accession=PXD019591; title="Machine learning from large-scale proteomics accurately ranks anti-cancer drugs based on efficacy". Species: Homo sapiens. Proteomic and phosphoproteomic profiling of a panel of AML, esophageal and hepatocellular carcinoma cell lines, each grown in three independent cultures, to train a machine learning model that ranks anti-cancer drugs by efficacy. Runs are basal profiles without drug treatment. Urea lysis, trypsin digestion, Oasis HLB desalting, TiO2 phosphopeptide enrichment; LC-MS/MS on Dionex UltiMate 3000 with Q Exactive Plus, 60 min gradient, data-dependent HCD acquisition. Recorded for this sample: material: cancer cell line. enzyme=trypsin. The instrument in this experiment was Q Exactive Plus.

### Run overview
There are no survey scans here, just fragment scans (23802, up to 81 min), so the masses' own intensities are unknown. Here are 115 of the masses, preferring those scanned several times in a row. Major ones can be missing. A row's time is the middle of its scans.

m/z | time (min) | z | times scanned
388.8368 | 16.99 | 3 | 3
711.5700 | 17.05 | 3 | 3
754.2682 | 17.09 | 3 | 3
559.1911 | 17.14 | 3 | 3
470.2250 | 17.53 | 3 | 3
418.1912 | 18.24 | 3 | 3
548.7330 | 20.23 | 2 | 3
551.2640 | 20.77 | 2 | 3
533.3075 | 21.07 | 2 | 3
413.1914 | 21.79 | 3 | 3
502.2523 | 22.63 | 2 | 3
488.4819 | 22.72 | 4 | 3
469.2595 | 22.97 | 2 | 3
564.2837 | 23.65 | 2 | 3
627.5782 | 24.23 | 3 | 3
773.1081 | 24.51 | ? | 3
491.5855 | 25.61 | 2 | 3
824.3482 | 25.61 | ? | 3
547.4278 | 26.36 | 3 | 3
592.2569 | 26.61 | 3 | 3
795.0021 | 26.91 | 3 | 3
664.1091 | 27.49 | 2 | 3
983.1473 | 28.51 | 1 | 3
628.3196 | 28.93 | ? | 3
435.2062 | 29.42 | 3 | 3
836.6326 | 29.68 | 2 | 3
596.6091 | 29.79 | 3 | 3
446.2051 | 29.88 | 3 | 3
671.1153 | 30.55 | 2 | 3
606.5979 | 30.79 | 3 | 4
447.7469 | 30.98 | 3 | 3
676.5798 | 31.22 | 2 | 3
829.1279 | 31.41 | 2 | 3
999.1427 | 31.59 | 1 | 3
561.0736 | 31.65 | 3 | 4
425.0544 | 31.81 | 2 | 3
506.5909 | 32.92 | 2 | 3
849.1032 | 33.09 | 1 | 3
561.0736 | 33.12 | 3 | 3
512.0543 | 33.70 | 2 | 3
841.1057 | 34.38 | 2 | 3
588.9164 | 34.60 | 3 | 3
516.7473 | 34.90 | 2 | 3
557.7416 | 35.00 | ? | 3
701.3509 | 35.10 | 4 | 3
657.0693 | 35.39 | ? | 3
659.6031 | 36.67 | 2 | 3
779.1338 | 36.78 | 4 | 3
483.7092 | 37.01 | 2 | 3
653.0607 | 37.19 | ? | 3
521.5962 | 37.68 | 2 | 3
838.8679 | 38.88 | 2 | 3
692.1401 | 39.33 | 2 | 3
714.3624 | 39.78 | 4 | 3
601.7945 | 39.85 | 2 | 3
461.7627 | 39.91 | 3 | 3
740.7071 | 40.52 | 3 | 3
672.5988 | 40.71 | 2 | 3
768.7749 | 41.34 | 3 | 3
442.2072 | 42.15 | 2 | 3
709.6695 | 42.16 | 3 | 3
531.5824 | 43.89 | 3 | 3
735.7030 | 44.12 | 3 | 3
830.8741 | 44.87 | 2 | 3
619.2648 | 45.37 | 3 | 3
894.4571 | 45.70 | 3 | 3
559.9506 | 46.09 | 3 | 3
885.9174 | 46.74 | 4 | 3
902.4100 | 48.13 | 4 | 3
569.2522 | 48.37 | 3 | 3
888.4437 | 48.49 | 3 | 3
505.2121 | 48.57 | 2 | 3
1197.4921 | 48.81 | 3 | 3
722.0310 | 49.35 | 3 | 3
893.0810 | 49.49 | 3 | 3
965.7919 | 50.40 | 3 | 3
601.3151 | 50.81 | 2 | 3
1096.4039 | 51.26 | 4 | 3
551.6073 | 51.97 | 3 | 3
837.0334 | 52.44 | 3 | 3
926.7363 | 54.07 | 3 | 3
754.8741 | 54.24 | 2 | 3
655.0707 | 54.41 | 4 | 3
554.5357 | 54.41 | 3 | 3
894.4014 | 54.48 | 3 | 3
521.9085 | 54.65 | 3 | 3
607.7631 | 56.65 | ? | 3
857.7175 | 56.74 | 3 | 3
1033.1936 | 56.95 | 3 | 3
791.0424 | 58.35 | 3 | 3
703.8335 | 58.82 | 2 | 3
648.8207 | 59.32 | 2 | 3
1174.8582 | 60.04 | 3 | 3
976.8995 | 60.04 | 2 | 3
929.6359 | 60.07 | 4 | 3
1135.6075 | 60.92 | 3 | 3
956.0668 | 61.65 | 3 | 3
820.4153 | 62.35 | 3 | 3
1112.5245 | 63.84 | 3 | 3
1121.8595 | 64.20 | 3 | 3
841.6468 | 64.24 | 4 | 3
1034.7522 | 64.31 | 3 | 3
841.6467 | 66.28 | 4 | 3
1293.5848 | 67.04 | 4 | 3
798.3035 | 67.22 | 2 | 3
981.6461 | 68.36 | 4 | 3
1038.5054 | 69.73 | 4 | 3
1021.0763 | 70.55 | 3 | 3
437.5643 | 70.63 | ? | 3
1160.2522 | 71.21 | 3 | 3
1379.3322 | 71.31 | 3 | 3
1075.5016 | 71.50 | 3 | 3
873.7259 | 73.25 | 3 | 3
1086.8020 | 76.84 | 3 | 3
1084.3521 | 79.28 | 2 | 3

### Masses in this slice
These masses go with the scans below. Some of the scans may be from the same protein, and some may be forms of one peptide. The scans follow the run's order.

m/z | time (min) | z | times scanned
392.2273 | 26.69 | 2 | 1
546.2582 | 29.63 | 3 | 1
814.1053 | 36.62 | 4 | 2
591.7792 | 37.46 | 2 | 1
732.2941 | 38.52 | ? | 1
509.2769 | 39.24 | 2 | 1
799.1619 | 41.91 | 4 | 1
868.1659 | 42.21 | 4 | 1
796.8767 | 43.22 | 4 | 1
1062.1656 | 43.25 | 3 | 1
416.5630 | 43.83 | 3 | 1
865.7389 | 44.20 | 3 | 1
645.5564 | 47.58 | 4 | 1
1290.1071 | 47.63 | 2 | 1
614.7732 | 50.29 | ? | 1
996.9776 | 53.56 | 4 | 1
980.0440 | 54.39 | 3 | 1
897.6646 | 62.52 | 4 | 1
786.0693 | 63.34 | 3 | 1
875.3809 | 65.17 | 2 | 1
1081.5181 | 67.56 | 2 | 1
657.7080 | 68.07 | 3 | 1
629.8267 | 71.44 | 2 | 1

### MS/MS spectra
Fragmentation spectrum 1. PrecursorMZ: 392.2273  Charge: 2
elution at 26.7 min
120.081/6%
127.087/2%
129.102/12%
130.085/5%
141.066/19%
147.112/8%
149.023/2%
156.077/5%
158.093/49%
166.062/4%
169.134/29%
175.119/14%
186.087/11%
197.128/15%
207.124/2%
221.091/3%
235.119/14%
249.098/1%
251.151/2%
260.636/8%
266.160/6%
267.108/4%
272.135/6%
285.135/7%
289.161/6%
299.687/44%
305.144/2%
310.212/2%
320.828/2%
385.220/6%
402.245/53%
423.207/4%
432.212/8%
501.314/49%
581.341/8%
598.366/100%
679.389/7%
Leading candidate: GQPVGGLR (confidence 95%)
Fragment matches:
a2 158.093
internal-PV-CO 169.134
y1 175.119
b2 186.087
internal-PV 197.128
y6²⁺ 299.687
y4-NH3 385.220
y4 402.245
y5 501.314
y6-NH3 581.341
y6 598.366

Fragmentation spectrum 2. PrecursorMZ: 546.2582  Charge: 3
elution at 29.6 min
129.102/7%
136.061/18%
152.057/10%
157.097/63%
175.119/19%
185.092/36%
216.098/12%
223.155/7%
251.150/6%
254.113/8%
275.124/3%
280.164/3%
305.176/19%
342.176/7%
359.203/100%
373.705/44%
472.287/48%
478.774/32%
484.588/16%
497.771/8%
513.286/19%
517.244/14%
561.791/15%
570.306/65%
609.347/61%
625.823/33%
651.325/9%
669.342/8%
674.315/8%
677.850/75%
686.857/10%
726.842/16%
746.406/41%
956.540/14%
Leading candidate: SPSQNS[+79.9663]PIHHIPSR (confidence 99%)
Fragment matches:
a2 157.097
y1 175.119
b2 185.092
internal-SQ 216.098
internal-IH-CO 223.155
internal-IH 251.150
b3-H2O 254.113
internal-HH 275.124
y5²⁺ 305.176
y3-NH3 342.176
y3 359.203
y6²⁺ 373.705
y4 472.287
y8²⁺ 478.774
y9-H3PO4²⁺ 513.286
y13³⁺ 517.244
y10-H3PO4²⁺ 570.306
y5 609.347
y11-H2O²⁺ 674.315
y12-H3PO4²⁺ 677.850
y12²⁺ 726.842
y6 746.406
y8 956.540

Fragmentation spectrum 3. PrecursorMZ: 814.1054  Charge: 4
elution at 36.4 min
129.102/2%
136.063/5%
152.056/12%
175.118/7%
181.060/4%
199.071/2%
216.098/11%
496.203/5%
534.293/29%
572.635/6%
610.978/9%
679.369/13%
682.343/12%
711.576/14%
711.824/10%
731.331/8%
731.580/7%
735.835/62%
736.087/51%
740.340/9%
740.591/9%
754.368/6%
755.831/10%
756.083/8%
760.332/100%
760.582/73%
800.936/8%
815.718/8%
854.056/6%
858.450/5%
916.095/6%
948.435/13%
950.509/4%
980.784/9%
Leading candidate: SQPPGEDS[+79.9663]DTDVDDDSRPPGRPAEVHLER (confidence 50%) or SQPPGEDSDT[+79.9663]DVDDDSRPPGRPAEVHLER (confidence 25%) or S[+79.9663]QPPGEDSDTDVDDDSRPPGRPAEVHLER (confidence 15%)
The peaks do not settle the modification site.
Fragment matches (top candidate):
y1 175.118
b2-NH3 199.071
b2 216.098
internal-PPGED 496.203
y14³⁺ 534.293
y15³⁺ 572.635
y16³⁺ 610.978
y12²⁺ 679.369
y18³⁺ 682.343
y20³⁺ 754.368
y27⁴⁺ 760.332
y27⁴⁺ 13C 760.582
y14²⁺ 800.936
y15²⁺ 858.450
y8 950.509

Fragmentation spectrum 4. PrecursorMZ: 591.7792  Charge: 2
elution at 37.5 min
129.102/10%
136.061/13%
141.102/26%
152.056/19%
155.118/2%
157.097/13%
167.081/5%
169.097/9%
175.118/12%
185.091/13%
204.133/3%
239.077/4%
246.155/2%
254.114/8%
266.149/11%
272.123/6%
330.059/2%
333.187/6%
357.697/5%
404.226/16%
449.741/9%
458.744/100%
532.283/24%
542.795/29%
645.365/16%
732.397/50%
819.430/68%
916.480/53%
Leading candidate: S[+79.9663]VPSSLQASAR (confidence 99%)
Fragment matches:
internal-PS-CO 157.097
internal-PS-H2O 167.081
b2-H3PO4 169.097
y1 175.118
internal-PS 185.091
a2 239.077
y2 246.155
internal-PSS-H2O 254.114
b3-H3PO4 266.149
internal-PSS 272.123
y3 333.187
y7-H2O²⁺ 357.697
y4 404.226
y9-H2O²⁺ 449.741
y9²⁺ 458.744
y5 532.283
y6 645.365
y7 732.397
y8 819.430
y9 916.480

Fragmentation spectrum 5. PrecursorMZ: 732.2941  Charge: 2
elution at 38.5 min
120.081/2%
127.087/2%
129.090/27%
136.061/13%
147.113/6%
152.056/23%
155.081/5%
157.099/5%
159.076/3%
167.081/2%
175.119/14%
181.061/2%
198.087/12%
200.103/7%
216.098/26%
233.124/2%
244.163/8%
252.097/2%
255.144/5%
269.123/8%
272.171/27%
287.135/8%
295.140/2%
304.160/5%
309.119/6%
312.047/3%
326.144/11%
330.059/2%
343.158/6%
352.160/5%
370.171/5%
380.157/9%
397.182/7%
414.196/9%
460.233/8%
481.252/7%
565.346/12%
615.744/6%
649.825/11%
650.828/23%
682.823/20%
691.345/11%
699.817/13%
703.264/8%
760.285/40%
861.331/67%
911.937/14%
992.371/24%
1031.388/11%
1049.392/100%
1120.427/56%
Leading candidate: GASQAGMTGY[+79.9663]GMPR (confidence 99%)
Fragment matches:
internal-AS 159.076
y1 175.119
b3-H2O 198.087
internal-QA 200.103
b3 216.098
y2-NH3 255.144
internal-ASQ-H2O 269.123
y2 272.171
internal-ASQ 287.135
b4-H2O 326.144
b5-H2O 397.182
y4 460.233
y11-H2O²⁺ 615.744
y5 703.264
y6 760.285
y7 861.331
y8 992.371
y9-H2O 1031.388
y9 1049.392
y10 1120.427

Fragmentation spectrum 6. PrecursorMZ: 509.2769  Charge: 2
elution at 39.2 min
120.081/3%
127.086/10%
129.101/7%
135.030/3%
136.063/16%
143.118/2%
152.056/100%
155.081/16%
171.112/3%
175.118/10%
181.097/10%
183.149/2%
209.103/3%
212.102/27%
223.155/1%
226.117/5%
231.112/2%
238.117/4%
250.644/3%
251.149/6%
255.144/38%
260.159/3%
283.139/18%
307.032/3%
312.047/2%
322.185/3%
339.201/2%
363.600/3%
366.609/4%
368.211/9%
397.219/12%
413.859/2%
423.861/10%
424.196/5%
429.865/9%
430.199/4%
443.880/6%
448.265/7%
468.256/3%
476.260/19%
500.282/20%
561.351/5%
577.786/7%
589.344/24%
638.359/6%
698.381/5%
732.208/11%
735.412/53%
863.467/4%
Leading candidate: GPGAPGLAHLQ (confidence 99%)
Fragment matches:
a2 127.086
b2 155.081
b3 212.102
internal-PGA 226.117
a4 255.144
y2 260.159
b4 283.139
internal-LAH 322.185
internal-APGL 339.201
y7²⁺ 368.211
y3 397.219
y4 468.256
internal-PGLAH 476.260
internal-PGLAHL 589.344
y6 638.359
y7 735.412
y9 863.467

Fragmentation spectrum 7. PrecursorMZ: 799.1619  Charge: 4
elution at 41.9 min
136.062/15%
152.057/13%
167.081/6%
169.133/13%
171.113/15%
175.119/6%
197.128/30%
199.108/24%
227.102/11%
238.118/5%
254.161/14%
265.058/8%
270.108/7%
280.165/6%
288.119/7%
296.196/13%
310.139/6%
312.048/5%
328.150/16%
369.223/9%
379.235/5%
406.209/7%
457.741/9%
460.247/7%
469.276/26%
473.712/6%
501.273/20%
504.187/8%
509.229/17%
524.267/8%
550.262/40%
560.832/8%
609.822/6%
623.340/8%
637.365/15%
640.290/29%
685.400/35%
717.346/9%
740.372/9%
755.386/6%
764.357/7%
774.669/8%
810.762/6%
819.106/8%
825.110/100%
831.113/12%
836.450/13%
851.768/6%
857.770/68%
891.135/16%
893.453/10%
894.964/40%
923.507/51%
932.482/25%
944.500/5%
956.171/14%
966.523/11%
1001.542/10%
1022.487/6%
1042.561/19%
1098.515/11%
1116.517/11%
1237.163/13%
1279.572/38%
Leading candidate: TPEPVVPTAPELRPSTSTDRPVT[+79.9663]PKPTSR (confidence 85%)
Fragment matches:
a2 171.113
y1 175.119
b2 199.108
internal-PVV 296.196
b3-H2O 310.139
b3 328.150
y4 460.247
b5 524.267
y10-H3PO4²⁺ 560.832
y10²⁺ 609.822
b6 623.340
y6 685.400
precursor-H3PO4⁴⁺ 774.669
y23³⁺ 857.770
y26³⁺ 956.171
y23-H3PO4²⁺ 1237.163

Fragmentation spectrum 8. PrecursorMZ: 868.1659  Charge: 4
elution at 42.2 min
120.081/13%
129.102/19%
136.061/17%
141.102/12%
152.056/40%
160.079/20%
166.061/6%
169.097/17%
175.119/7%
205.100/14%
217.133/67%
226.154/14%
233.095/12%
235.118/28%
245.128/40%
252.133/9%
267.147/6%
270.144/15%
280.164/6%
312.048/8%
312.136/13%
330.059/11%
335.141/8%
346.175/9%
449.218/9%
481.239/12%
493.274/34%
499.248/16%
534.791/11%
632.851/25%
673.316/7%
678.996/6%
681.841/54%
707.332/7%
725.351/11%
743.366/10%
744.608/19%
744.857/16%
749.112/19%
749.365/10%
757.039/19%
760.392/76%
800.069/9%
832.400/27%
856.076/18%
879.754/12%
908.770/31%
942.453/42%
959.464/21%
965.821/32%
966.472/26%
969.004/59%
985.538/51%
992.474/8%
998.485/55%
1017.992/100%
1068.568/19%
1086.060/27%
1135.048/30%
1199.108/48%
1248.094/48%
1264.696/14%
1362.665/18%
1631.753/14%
Leading candidate: MTPFPATSAAPEPHPSTSTAQPVT[+79.9663]PKPTSQATR (confidence 90%)
Fragment matches:
Imm-F 120.081
internal-PA-CO 141.102
internal-PA 169.097
y1 175.119
a2 205.100
internal-PF-CO 217.133
internal-PK 226.154
b2 233.095
internal-PH 235.118
internal-PF 245.128
internal-PAT-H2O 252.133
internal-PAT 270.144
b3-H2O 312.136
internal-TPF 346.175
y9²⁺ 493.274
internal-PATSAA 499.248
y10-H3PO4²⁺ 534.791
y12-H3PO4²⁺ 632.851
y19³⁺ 678.996
y12²⁺ 681.841
y7-NH3 743.366
y21³⁺ 757.039
y7 760.392
y23³⁺ 832.400
y24³⁺ 856.076
y25³⁺ 879.754
y26³⁺ 908.770
y27³⁺ 942.453
y19-H3PO4²⁺ 969.004
y9 985.538
y29³⁺ 998.485
y19²⁺ 1017.992
y10-H3PO4 1068.568
y21-H3PO4²⁺ 1086.060
y21²⁺ 1135.048
y23-H3PO4²⁺ 1199.108
y23²⁺ 1248.094
y12-H3PO4 1264.696
y12 1362.665

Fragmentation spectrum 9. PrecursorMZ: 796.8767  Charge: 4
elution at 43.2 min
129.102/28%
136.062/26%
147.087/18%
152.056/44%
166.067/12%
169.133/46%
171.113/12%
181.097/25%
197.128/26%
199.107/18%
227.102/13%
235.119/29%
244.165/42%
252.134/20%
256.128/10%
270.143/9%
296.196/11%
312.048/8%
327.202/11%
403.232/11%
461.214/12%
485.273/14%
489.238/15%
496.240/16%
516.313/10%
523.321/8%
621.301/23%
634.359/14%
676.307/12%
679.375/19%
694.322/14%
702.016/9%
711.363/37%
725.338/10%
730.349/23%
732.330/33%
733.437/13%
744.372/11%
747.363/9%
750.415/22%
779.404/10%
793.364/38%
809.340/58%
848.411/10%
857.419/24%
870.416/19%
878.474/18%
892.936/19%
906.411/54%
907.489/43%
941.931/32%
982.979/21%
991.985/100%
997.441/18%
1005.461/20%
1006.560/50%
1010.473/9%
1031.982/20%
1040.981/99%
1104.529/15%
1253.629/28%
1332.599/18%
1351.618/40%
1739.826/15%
Leading candidate: SSVKT[+79.9663]PEPVVPTAPEPHPTTSTDQPVT[+79.9663]PK (confidence 45%) or S[+79.9663]SVKTPEPVVPTAPEPHPTTSTDQPVT[+79.9663]PK (confidence 30%) or SS[+79.9663]VKTPEPVVPTAPEPHPTTSTDQPVT[+79.9663]PK (confidence 15%)
The peaks do not settle the modification site.
Fragment matches (top candidate):
y1-H2O 129.102
internal-PV-CO 169.133
internal-PT-CO 171.113
internal-PT-H2O 181.097
internal-PV 197.128
internal-PT 199.107
internal-PE 227.102
internal-PH 235.119
y2 244.165
internal-PTA-H2O 252.134
b3-H2O 256.128
internal-PTA 270.143
internal-PVV 296.196
y3-H3PO4 327.202
internal-PEPH 461.214
b5-H3PO4 485.273
internal-PTAPE 496.240
y5-H3PO4 523.321
y5 621.301
y12²⁺ 676.307
y19³⁺ 694.322
b7-H3PO4 711.363
y6-NH3 732.330
y14-H3PO4²⁺ 744.372
y14²⁺ 793.364
b7 809.340
y16-H3PO4²⁺ 857.419
y17-H3PO4²⁺ 892.936
b9-H3PO4 907.489
y17²⁺ 941.931
y19-H3PO4²⁺ 991.985
b9 1005.461
b10-H3PO4 1006.560
y19-H2O²⁺ 1031.982
y19²⁺ 1040.981
b10 1104.529
y12-H3PO4 1253.629
y12 1351.618

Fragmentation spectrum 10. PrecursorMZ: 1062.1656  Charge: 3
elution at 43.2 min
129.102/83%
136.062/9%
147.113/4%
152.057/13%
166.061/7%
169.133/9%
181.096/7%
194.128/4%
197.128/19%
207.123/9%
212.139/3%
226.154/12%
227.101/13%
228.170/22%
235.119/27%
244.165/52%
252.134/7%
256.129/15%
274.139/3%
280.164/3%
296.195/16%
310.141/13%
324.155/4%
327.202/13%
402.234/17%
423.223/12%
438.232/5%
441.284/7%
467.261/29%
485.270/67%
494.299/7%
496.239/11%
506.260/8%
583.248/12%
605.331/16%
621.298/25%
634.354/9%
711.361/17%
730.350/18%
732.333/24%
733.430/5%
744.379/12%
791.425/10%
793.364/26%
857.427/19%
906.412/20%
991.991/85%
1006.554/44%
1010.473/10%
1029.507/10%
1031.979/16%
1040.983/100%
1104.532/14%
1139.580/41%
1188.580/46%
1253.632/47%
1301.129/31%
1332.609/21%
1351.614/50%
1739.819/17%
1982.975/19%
Leading candidate: SSVKT[+79.9663]PEPVVPTAPEPHPTTSTDQPVT[+79.9663]PK (confidence 85%)
Fragment matches:
y1-H2O 129.102
y1 147.113
internal-PV-CO 169.133
internal-PV 197.128
internal-PH-CO 207.123
y2-H2O 226.154
internal-PE 227.101
internal-VK 228.170
internal-PH 235.119
y2 244.165
b3-H2O 256.129
b3 274.139
internal-PVV 296.195
internal-PEP 324.155
y3-H3PO4 327.202
b4 402.234
internal-PEPV 423.223
b5-H3PO4 485.270
internal-PVVPT 494.299
internal-PTAPE 496.239
b5 583.248
y5 621.298
b7-H3PO4 711.361
y6-NH3 732.333
y14-H3PO4²⁺ 744.379
y14²⁺ 793.364
y16-H3PO4²⁺ 857.427
y19-H3PO4²⁺ 991.991
b10-H3PO4 1006.554
precursor-H3PO4³⁺ 1029.507
y19-H2O²⁺ 1031.979
y19²⁺ 1040.983
b10 1104.532
y22-H3PO4²⁺ 1139.580
y22²⁺ 1188.580
y12-H3PO4 1253.632
y12 1351.614
y19-H3PO4 1982.975

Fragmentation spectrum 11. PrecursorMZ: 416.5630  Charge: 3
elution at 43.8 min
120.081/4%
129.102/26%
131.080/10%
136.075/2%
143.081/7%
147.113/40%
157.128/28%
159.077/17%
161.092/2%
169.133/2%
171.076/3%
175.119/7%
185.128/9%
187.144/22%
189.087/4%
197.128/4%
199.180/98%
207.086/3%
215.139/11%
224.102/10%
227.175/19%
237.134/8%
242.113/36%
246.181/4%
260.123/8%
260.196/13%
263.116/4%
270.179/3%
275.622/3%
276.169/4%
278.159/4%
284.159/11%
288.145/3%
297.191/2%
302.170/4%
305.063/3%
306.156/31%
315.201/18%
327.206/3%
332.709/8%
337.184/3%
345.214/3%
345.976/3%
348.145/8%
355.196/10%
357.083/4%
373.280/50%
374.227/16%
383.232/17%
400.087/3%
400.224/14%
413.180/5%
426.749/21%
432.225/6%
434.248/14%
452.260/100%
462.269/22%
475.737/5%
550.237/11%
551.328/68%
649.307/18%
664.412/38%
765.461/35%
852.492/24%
Leading candidate: LLASTLVHS[+79.9663]VK (confidence 99%)
Fragment matches:
y1-H2O 129.102
internal-AS-CO 131.080
y1 147.113
internal-AS 159.077
internal-ST-CO 161.092
internal-ST-H2O 171.076
internal-LA 185.128
internal-TL-CO 187.144
internal-ST 189.087
internal-TL-H2O 197.128
a2 199.180
internal-TL 215.139
b2 227.175
internal-VH 237.134
internal-AST-H2O 242.113
y2 246.181
internal-AST 260.123
y4²⁺ 275.622
y5-H3PO4²⁺ 276.169
internal-STL-H2O 284.159
internal-STL 302.170
internal-HS[+79.9663] 305.063
y3-H3PO4 315.201
y6-H3PO4²⁺ 332.709
y7-H3PO4²⁺ 383.232
y3 413.180
y8-H3PO4²⁺ 426.749
y7²⁺ 432.225
y4-H3PO4 452.260
y9-H3PO4²⁺ 462.269
y8²⁺ 475.737
y4 550.237
y5-H3PO4 551.328
y5 649.307
y6-H3PO4 664.412
y7-H3PO4 765.461
y8-H3PO4 852.492

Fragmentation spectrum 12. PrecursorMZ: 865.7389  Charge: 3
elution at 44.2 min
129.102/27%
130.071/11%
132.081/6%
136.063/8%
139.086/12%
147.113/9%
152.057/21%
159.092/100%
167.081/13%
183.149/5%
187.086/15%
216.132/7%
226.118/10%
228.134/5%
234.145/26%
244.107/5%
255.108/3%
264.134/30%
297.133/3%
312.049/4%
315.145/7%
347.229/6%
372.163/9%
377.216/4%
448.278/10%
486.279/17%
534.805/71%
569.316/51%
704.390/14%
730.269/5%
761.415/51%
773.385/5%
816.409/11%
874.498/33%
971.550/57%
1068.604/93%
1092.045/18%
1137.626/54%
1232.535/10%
Leading candidate: GAWGNNM[+15.9949]NSGLNKS[+79.9663]PPLGGAQTISK (confidence 90%) or GAWGNNM[+15.9949]NS[+79.9663]GLNKSPPLGGAQTISK (confidence 10%)
The peaks do not settle the modification site.
Fragment matches (top candidate):
y1-H2O 129.102
y1 147.113
Imm-W 159.092
y2-H2O 216.132
internal-LN 228.134
y2 234.145
internal-WG 244.107
b3-H2O 297.133
b3 315.145
y3 347.229
b4 372.163
y4 448.278
y10²⁺ 486.279
y11²⁺ 534.805
y12-H3PO4²⁺ 569.316
y7 704.390
y8 761.415
y9 874.498
y10 971.550
y11 1068.604
y22-H3PO4²⁺ 1092.045
y12-H3PO4 1137.626

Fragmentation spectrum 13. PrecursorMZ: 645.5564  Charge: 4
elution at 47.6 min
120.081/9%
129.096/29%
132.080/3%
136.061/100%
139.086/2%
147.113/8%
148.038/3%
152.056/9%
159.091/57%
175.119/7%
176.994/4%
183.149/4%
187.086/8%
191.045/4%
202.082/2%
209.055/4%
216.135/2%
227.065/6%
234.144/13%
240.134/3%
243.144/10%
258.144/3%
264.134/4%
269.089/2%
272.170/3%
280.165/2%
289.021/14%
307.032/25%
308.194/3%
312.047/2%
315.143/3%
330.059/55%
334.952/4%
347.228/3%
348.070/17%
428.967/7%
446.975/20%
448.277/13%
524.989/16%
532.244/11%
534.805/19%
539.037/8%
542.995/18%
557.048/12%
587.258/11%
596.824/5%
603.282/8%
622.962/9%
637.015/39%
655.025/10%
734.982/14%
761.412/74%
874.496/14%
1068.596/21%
Relative to scan 12, the neutral mass is about 16.00 Da lighter. Recurring here: scan 12's y1, y2, y3, y4, y8, y9, y11 and y11²⁺.
Leading candidate: GAWGNNMNSGLNKS[+79.9663]PPLGGAQTISK (confidence 65%) or GAWGNNMNS[+79.9663]GLNKSPPLGGAQTISK (confidence 20%)
The peaks do not settle the modification site.
Fragment matches (top candidate):
y1 147.113
Imm-W 159.091
y2-H2O 216.135
y2 234.144
internal-SGL-H2O 240.134
internal-SGL 258.144
internal-PPL 308.194
b3 315.143
y3 347.228
y4 448.277
y11²⁺ 534.805
y8 761.412
y9 874.496
y11 1068.596

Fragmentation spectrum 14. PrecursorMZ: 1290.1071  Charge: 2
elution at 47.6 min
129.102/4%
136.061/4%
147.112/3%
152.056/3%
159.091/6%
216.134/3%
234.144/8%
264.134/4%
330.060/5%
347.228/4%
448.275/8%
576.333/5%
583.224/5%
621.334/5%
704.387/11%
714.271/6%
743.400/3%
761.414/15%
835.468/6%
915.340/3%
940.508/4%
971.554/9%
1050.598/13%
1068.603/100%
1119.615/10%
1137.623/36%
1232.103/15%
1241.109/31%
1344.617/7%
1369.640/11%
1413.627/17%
Against scan 12, the neutral mass is about 16.00 Da lighter. Recurring here: that scan's y1, y2, y3, y4, y7, y8, y10 and y11.
Leading candidate: GAWGNNMNSGLNKS[+79.9663]PPLGGAQTISK (confidence 90%)
Fragment matches:
y1-H2O 129.102
y1 147.112
Imm-W 159.091
y2-H2O 216.134
y2 234.144
y3 347.228
y4 448.275
y5 576.333
b6-NH3 583.224
y7 704.387
b7-NH3 714.271
y8-H2O 743.400
y8 761.414
b9-NH3 915.340
y10 971.554
y11-H2O 1050.598
y11 1068.603
y12-H3PO4 1137.623
precursor-H3PO4²⁺ 1241.109
b13 1344.617
b14-H3PO4 1413.627

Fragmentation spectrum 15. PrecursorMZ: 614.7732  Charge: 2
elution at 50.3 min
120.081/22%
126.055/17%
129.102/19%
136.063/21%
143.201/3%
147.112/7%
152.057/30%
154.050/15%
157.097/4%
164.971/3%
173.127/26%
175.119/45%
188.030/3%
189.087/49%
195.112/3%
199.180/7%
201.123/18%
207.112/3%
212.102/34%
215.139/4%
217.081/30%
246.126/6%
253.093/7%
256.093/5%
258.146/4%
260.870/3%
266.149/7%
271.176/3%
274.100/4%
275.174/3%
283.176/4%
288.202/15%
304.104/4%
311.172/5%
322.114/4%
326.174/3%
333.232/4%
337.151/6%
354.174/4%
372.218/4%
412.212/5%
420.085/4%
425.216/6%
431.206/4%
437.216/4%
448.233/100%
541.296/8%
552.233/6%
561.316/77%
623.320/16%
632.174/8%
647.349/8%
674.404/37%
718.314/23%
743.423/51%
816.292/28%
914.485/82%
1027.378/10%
Leading candidate: SEGNS[+79.9663]LIC[+57.0215]LR (confidence 99%)
Fragment matches:
y1 175.119
a2 189.087
b2 217.081
b3-H2O 256.093
y2-NH3 271.176
b3 274.100
y2 288.202
y6-H3PO4²⁺ 372.218
y3-NH3 431.206
y3 448.233
y4 561.316
y5 674.404
y6-H3PO4 743.423
y8-H3PO4 914.485

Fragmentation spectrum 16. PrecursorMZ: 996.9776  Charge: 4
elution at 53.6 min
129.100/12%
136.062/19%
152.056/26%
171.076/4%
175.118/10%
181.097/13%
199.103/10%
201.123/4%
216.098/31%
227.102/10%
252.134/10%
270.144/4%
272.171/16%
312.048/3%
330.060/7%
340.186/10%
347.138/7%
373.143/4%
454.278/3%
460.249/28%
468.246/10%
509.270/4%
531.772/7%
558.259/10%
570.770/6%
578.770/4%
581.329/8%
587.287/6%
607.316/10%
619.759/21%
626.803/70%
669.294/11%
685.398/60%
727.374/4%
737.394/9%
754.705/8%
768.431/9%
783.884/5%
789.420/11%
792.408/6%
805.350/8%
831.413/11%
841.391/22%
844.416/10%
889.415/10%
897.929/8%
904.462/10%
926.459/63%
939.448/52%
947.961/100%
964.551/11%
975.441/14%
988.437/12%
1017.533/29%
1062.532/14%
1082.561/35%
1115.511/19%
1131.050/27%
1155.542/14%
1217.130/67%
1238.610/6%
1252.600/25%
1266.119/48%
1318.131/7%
Leading candidate: TNMSSVKT[+79.9663]PETVVPTAPELQISTSTDQPVT[+79.9663]PKPTSR (confidence 35%) or TNMSS[+79.9663]VKTPETVVPTAPELQISTSTDQPVT[+79.9663]PKPTSR (confidence 20%) or TNMS[+79.9663]SVKTPETVVPTAPELQISTSTDQPVT[+79.9663]PKPTSR (confidence 20%) or TNMSSVKTPET[+79.9663]VVPTAPELQISTSTDQPVT[+79.9663]PKPTSR (confidence 10%)
The peaks do not settle the modification site.
Fragment matches (top candidate):
y1 175.118
internal-TV 201.123
b2 216.098
internal-PE 227.102
internal-PTA-H2O 252.134
internal-PTA 270.144
internal-PEL 340.186
b3 347.138
y4 460.249
internal-PELQ 468.246
y9²⁺ 531.772
internal-PELQI 581.329
y10-NH3²⁺ 587.287
b11-H2O²⁺ 619.759
b12-H2O²⁺ 669.294
y6 685.398
b14-H3PO4²⁺ 727.374
y20³⁺ 754.705
y7-H3PO4 768.431
y15-H3PO4²⁺ 792.408
y15²⁺ 841.391
y23³⁺ 844.416
y16-NH3²⁺ 889.415
y16²⁺ 897.929
b18-H3PO4²⁺ 926.459
y9-H3PO4 964.551
b18²⁺ 975.441
y9 1062.532
y20-H3PO4²⁺ 1082.561
y23-H3PO4²⁺ 1217.130
y23²⁺ 1266.119

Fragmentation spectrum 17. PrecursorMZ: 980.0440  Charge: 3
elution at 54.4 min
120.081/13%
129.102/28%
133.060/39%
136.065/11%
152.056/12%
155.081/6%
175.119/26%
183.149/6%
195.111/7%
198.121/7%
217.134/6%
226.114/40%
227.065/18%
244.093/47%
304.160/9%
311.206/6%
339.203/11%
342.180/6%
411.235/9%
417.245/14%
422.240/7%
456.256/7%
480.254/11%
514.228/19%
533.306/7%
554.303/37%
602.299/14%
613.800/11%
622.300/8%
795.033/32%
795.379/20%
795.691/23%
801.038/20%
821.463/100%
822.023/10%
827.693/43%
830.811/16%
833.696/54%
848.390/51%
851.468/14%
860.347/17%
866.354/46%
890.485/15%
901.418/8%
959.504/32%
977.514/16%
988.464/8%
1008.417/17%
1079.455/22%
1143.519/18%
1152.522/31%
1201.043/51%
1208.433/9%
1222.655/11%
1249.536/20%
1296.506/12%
Leading candidate: DQPPFGDS[+79.9663]DDS[+79.9663]VEADKSS[+79.9663]PGIHLER (confidence 75%)
Fragment matches:
Imm-F 120.081
y1 175.119
b2-NH3 227.065
b2 244.093
y2 304.160
internal-PPF 342.180
y7²⁺ 411.235
y3 417.245
internal-PPFGD 514.228
y4 554.303
y10²⁺ 602.299
y7 821.463
y8-H3PO4 890.485
y9-H3PO4 977.514
y8 988.464

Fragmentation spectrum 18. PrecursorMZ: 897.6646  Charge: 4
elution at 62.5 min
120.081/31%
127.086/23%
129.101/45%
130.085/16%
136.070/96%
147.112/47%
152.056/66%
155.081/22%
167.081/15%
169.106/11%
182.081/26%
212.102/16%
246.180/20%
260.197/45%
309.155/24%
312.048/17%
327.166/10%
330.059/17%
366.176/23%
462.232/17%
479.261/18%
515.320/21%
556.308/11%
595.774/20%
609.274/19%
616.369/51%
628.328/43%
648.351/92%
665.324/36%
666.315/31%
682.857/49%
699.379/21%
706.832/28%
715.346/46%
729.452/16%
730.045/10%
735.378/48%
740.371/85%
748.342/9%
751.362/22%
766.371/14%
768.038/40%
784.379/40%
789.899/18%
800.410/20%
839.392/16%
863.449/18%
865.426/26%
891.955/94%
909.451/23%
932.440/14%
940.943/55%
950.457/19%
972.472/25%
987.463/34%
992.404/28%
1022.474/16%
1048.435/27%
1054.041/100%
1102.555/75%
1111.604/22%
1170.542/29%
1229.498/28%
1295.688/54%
Leading candidate: KEELGASS[+79.9663]PSYGPPNLGFVDS[+79.9663]PSSGTHLGGLELK (confidence 70%) or KEELGAS[+79.9663]SPSYGPPNLGFVDS[+79.9663]PSSGTHLGGLELK (confidence 25%)
The peaks do not settle the modification site.
Fragment matches (top candidate):
Imm-F 120.081
internal-GP-CO 127.086
y1-H2O 129.101
y1-NH3 130.085
y1 147.112
internal-GP 155.081
internal-PN 212.102
y2 260.197
internal-PPN 309.155
internal-GPPN 366.176
internal-PPNLG 479.261
y11²⁺ 556.308
y6 616.369
b6 628.328
y13²⁺ 648.351
y19³⁺ 665.324
y14-H3PO4²⁺ 682.857
y7 729.452
y15-H3PO4²⁺ 740.371
y22³⁺ 768.038
b8-H3PO4 784.379
y16-H3PO4²⁺ 789.899
y17-H3PO4²⁺ 863.449
y18-H3PO4²⁺ 891.955
y18-NH3²⁺ 932.440
y18²⁺ 940.943
b10-H2O 1048.435
y21-H3PO4²⁺ 1054.041
y22-H3PO4²⁺ 1102.555
y11 1111.604
b11 1229.498
y13 1295.688

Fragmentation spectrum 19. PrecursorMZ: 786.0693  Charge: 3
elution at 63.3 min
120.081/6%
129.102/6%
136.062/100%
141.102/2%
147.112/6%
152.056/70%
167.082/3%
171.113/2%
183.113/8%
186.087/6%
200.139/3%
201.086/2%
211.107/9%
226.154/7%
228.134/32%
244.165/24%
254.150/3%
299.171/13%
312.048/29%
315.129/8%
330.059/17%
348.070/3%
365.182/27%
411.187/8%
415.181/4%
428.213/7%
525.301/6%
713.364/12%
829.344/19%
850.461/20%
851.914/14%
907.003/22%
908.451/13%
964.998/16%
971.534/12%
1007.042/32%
Leading candidate: INAELLFRPTALSTPSFSS[+79.9663]PK (confidence 60%) or INAELLFRPTALSTPSFS[+79.9663]SPK (confidence 15%) or INAELLFRPTALSTPS[+79.9663]FSSPK (confidence 10%)
The peaks do not settle the modification site.
Fragment matches (top candidate):
Imm-F 120.081
y1-H2O 129.102
y1 147.112
a2 200.139
b2-NH3 211.107
y2-H2O 226.154
b2 228.134
y2 244.165
b3 299.171
internal-NAE 315.129
b4-NH3 411.187
y7²⁺ 415.181
b4 428.213
y7 829.344
y15²⁺ 851.914
y16²⁺ 908.451
y17²⁺ 964.998

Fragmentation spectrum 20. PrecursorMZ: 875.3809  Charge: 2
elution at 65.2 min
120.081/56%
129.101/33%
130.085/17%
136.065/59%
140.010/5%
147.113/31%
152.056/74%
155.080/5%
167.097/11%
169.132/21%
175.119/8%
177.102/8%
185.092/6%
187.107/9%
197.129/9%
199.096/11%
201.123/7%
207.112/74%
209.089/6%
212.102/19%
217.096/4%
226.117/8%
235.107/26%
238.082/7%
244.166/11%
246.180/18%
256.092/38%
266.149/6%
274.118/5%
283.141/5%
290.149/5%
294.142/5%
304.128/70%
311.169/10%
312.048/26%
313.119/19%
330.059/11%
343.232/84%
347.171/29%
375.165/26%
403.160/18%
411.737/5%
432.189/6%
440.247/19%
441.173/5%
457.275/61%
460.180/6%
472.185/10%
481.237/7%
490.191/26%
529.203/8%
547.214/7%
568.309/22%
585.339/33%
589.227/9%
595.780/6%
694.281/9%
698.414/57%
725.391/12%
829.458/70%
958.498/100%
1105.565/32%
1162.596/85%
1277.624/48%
Leading candidate: SFS[+79.9663]ADGFEMLQNPVK (confidence 95%)
Fragment matches:
Imm-F 120.081
y1-H2O 129.101
y1-NH3 130.085
y1 147.113
internal-PV-CO 169.132
internal-PV 197.129
a2 207.112
internal-NP 212.102
b2-H2O 217.096
b2 235.107
y2 246.180
b3-H3PO4 304.128
internal-NPV 311.169
y3 343.232
b4-H3PO4 375.165
y4-NH3 440.247
y4 457.275
b5-H3PO4 490.191
b6-H3PO4 547.214
y5-NH3 568.309
y5 585.339
b7-H3PO4 694.281
y6 698.414
y7 829.458
y8 958.498
y9 1105.565
y10 1162.596
y11 1277.624

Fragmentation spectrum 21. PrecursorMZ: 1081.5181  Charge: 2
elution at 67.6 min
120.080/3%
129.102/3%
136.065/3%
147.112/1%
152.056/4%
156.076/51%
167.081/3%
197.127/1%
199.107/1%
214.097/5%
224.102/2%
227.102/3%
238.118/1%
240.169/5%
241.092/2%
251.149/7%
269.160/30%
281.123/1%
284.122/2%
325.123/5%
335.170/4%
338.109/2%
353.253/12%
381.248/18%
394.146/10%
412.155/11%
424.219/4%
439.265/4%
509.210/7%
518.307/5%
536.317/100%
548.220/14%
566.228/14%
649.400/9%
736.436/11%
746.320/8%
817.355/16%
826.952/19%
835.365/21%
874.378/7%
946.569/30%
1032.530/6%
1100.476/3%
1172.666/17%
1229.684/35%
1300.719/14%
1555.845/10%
Leading candidate: GGGGGGS[+79.9663]PGPTAGPEPLSLPGILH (confidence 99%)
Fragment matches:
y1 156.076
internal-PT 199.107
internal-PE 227.102
y2-H2O 251.149
y2 269.160
internal-GPE 284.122
b6-H2O 325.123
internal-LPGI 381.248
b7-H3PO4 412.155
internal-PGPTA 424.219
y4 439.265
b8-H3PO4 509.210
y5 536.317
b9-H3PO4 566.228
y6 649.400
y7 736.436
y17²⁺ 826.952
b12-H3PO4 835.365
y9 946.569
precursor-H3PO4²⁺ 1032.530
y11 1172.666
y12 1229.684
y13 1300.719
y16 1555.845

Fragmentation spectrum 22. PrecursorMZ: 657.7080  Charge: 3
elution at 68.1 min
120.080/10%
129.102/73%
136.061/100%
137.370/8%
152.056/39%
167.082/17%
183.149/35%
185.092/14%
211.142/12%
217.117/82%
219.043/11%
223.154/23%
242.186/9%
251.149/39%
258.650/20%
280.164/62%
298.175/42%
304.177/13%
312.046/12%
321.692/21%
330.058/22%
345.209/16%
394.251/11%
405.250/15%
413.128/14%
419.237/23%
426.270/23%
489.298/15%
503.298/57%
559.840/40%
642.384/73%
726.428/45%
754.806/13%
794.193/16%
Leading candidate: HLAPPPLLS[+79.9663]PLLPSIKPT (confidence 99%)
Fragment matches:
internal-PS-H2O 167.082
internal-PL-CO 183.149
internal-PS 185.092
internal-PL 211.142
y2 217.117
a2 223.154
internal-IK 242.186
b2 251.149
b5²⁺ 258.650
b6-H2O²⁺ 298.175
b3-H2O 304.177
y6²⁺ 321.692
y3 345.209
internal-PPPL 405.250
b4 419.237
y8-NH3²⁺ 426.270
b10-H3PO4²⁺ 503.298
b11-H3PO4²⁺ 559.840
y6 642.384
b7 726.428

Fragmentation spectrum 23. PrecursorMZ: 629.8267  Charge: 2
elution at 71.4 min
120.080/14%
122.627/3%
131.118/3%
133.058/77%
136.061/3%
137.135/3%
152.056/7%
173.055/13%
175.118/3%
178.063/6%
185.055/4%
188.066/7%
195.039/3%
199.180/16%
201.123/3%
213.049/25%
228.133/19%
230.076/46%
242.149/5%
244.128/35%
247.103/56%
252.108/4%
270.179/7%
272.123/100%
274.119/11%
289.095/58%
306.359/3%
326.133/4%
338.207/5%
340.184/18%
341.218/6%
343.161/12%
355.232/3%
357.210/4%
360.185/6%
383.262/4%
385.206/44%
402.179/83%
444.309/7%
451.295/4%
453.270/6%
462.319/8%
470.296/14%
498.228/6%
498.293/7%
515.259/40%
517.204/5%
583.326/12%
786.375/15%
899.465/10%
Leading candidate: DGVLLC[+57.0215]QLLNN (confidence 99%)
Fragment matches:
y1 133.058
b2 173.055
internal-LN 228.133
y2-NH3 230.076
internal-QL 242.149
a3 244.128
y2 247.103
internal-GVL 270.179
b3 272.123
internal-LC[+57.0215] 274.119
internal-C[+57.0215]Q 289.095
internal-LLN 341.218
y3-NH3 343.161
internal-QLL 355.232
a4 357.210
y3 360.185
internal-GVLL 383.262
b4 385.206
internal-LC[+57.0215]Q 402.179
a5 470.296
b5 498.293
internal-LLC[+57.0215]Q 515.259
b7 786.375
b8 899.465

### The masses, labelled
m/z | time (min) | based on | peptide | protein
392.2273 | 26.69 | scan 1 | GQPVGGLR | PCF11
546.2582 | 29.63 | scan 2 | SPSQNS[+79.9663]PIHHIPSR | BCLAF1
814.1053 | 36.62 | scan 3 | SQPPGEDS[+79.9663]DTDVDDDSRPPGRPAEVHLER (site uncertain) | MDC1
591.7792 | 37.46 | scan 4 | S[+79.9663]VPSSLQASAR | LSM11
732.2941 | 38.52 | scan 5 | GASQAGMTGY[+79.9663]GMPR | TAGLN2 (or a close relative)
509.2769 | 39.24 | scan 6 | GPGAPGLAHLQ | MDC1
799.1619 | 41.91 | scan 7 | TPEPVVPTAPELRPSTSTDRPVT[+79.9663]PKPTSR | MDC1
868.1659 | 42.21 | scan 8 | MTPFPATSAAPEPHPSTSTAQPVT[+79.9663]PKPTSQATR | MDC1
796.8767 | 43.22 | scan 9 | SSVKT[+79.9663]PEPVVPTAPEPHPTTSTDQPVT[+79.9663]PK (site uncertain) | MDC1
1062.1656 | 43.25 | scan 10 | SSVKT[+79.9663]PEPVVPTAPEPHPTTSTDQPVT[+79.9663]PK | MDC1
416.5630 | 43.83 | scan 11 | LLASTLVHS[+79.9663]VK | BCLAF1
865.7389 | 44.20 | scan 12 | GAWGNNM[+15.9949]NSGLNKS[+79.9663]PPLGGAQTISK (site uncertain) | FLI1
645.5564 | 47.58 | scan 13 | GAWGNNMNSGLNKS[+79.9663]PPLGGAQTISK (site uncertain) | FLI1
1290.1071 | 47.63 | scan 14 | GAWGNNMNSGLNKS[+79.9663]PPLGGAQTISK | FLI1
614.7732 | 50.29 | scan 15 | SEGNS[+79.9663]LIC[+57.0215]LR | WDCP
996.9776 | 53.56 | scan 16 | TNMSSVKT[+79.9663]PETVVPTAPELQISTSTDQPVT[+79.9663]PKPTSR (site uncertain) | MDC1
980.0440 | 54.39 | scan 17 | DQPPFGDS[+79.9663]DDS[+79.9663]VEADKSS[+79.9663]PGIHLER (uncertain) | MDC1, if the peptide is right
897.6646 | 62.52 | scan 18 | KEELGASS[+79.9663]PSYGPPNLGFVDS[+79.9663]PSSGTHLGGLELK (site uncertain) | KMT2D
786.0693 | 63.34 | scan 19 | INAELLFRPTALSTPSFSS[+79.9663]PK (site uncertain) | MORC3
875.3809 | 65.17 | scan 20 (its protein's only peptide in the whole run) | SFS[+79.9663]ADGFEMLQNPVK | RESF1 (rests on one peptide)
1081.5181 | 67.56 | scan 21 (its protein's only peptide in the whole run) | GGGGGGS[+79.9663]PGPTAGPEPLSLPGILH | STRN4 (rests on one peptide)
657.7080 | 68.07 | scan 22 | HLAPPPLLS[+79.9663]PLLPSIKPT | MDC1
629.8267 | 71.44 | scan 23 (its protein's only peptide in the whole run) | DGVLLC[+57.0215]QLLNN | VAV1 (or a close relative) (rests on one peptide)

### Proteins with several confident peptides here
- Scans 2 and 11: 2 peptides of Bcl-2-associated transcription factor 1 (BCLAF1, Q9NYF8). These scans cover residues 285-298 and 570-580 of its 920 residues.
- Scans 3, 6, 7, 8, 9, 10, 16 and 22: 7 peptides of Mediator of DNA damage checkpoint protein 1 (MDC1, Q14676). These scans cover residues 292-320, 360-370, 1060-1077, 1115-1147, 1280-1308, 1314-1349 and 1604-1632 of its 2089 residues. Scan 17 may belong here too.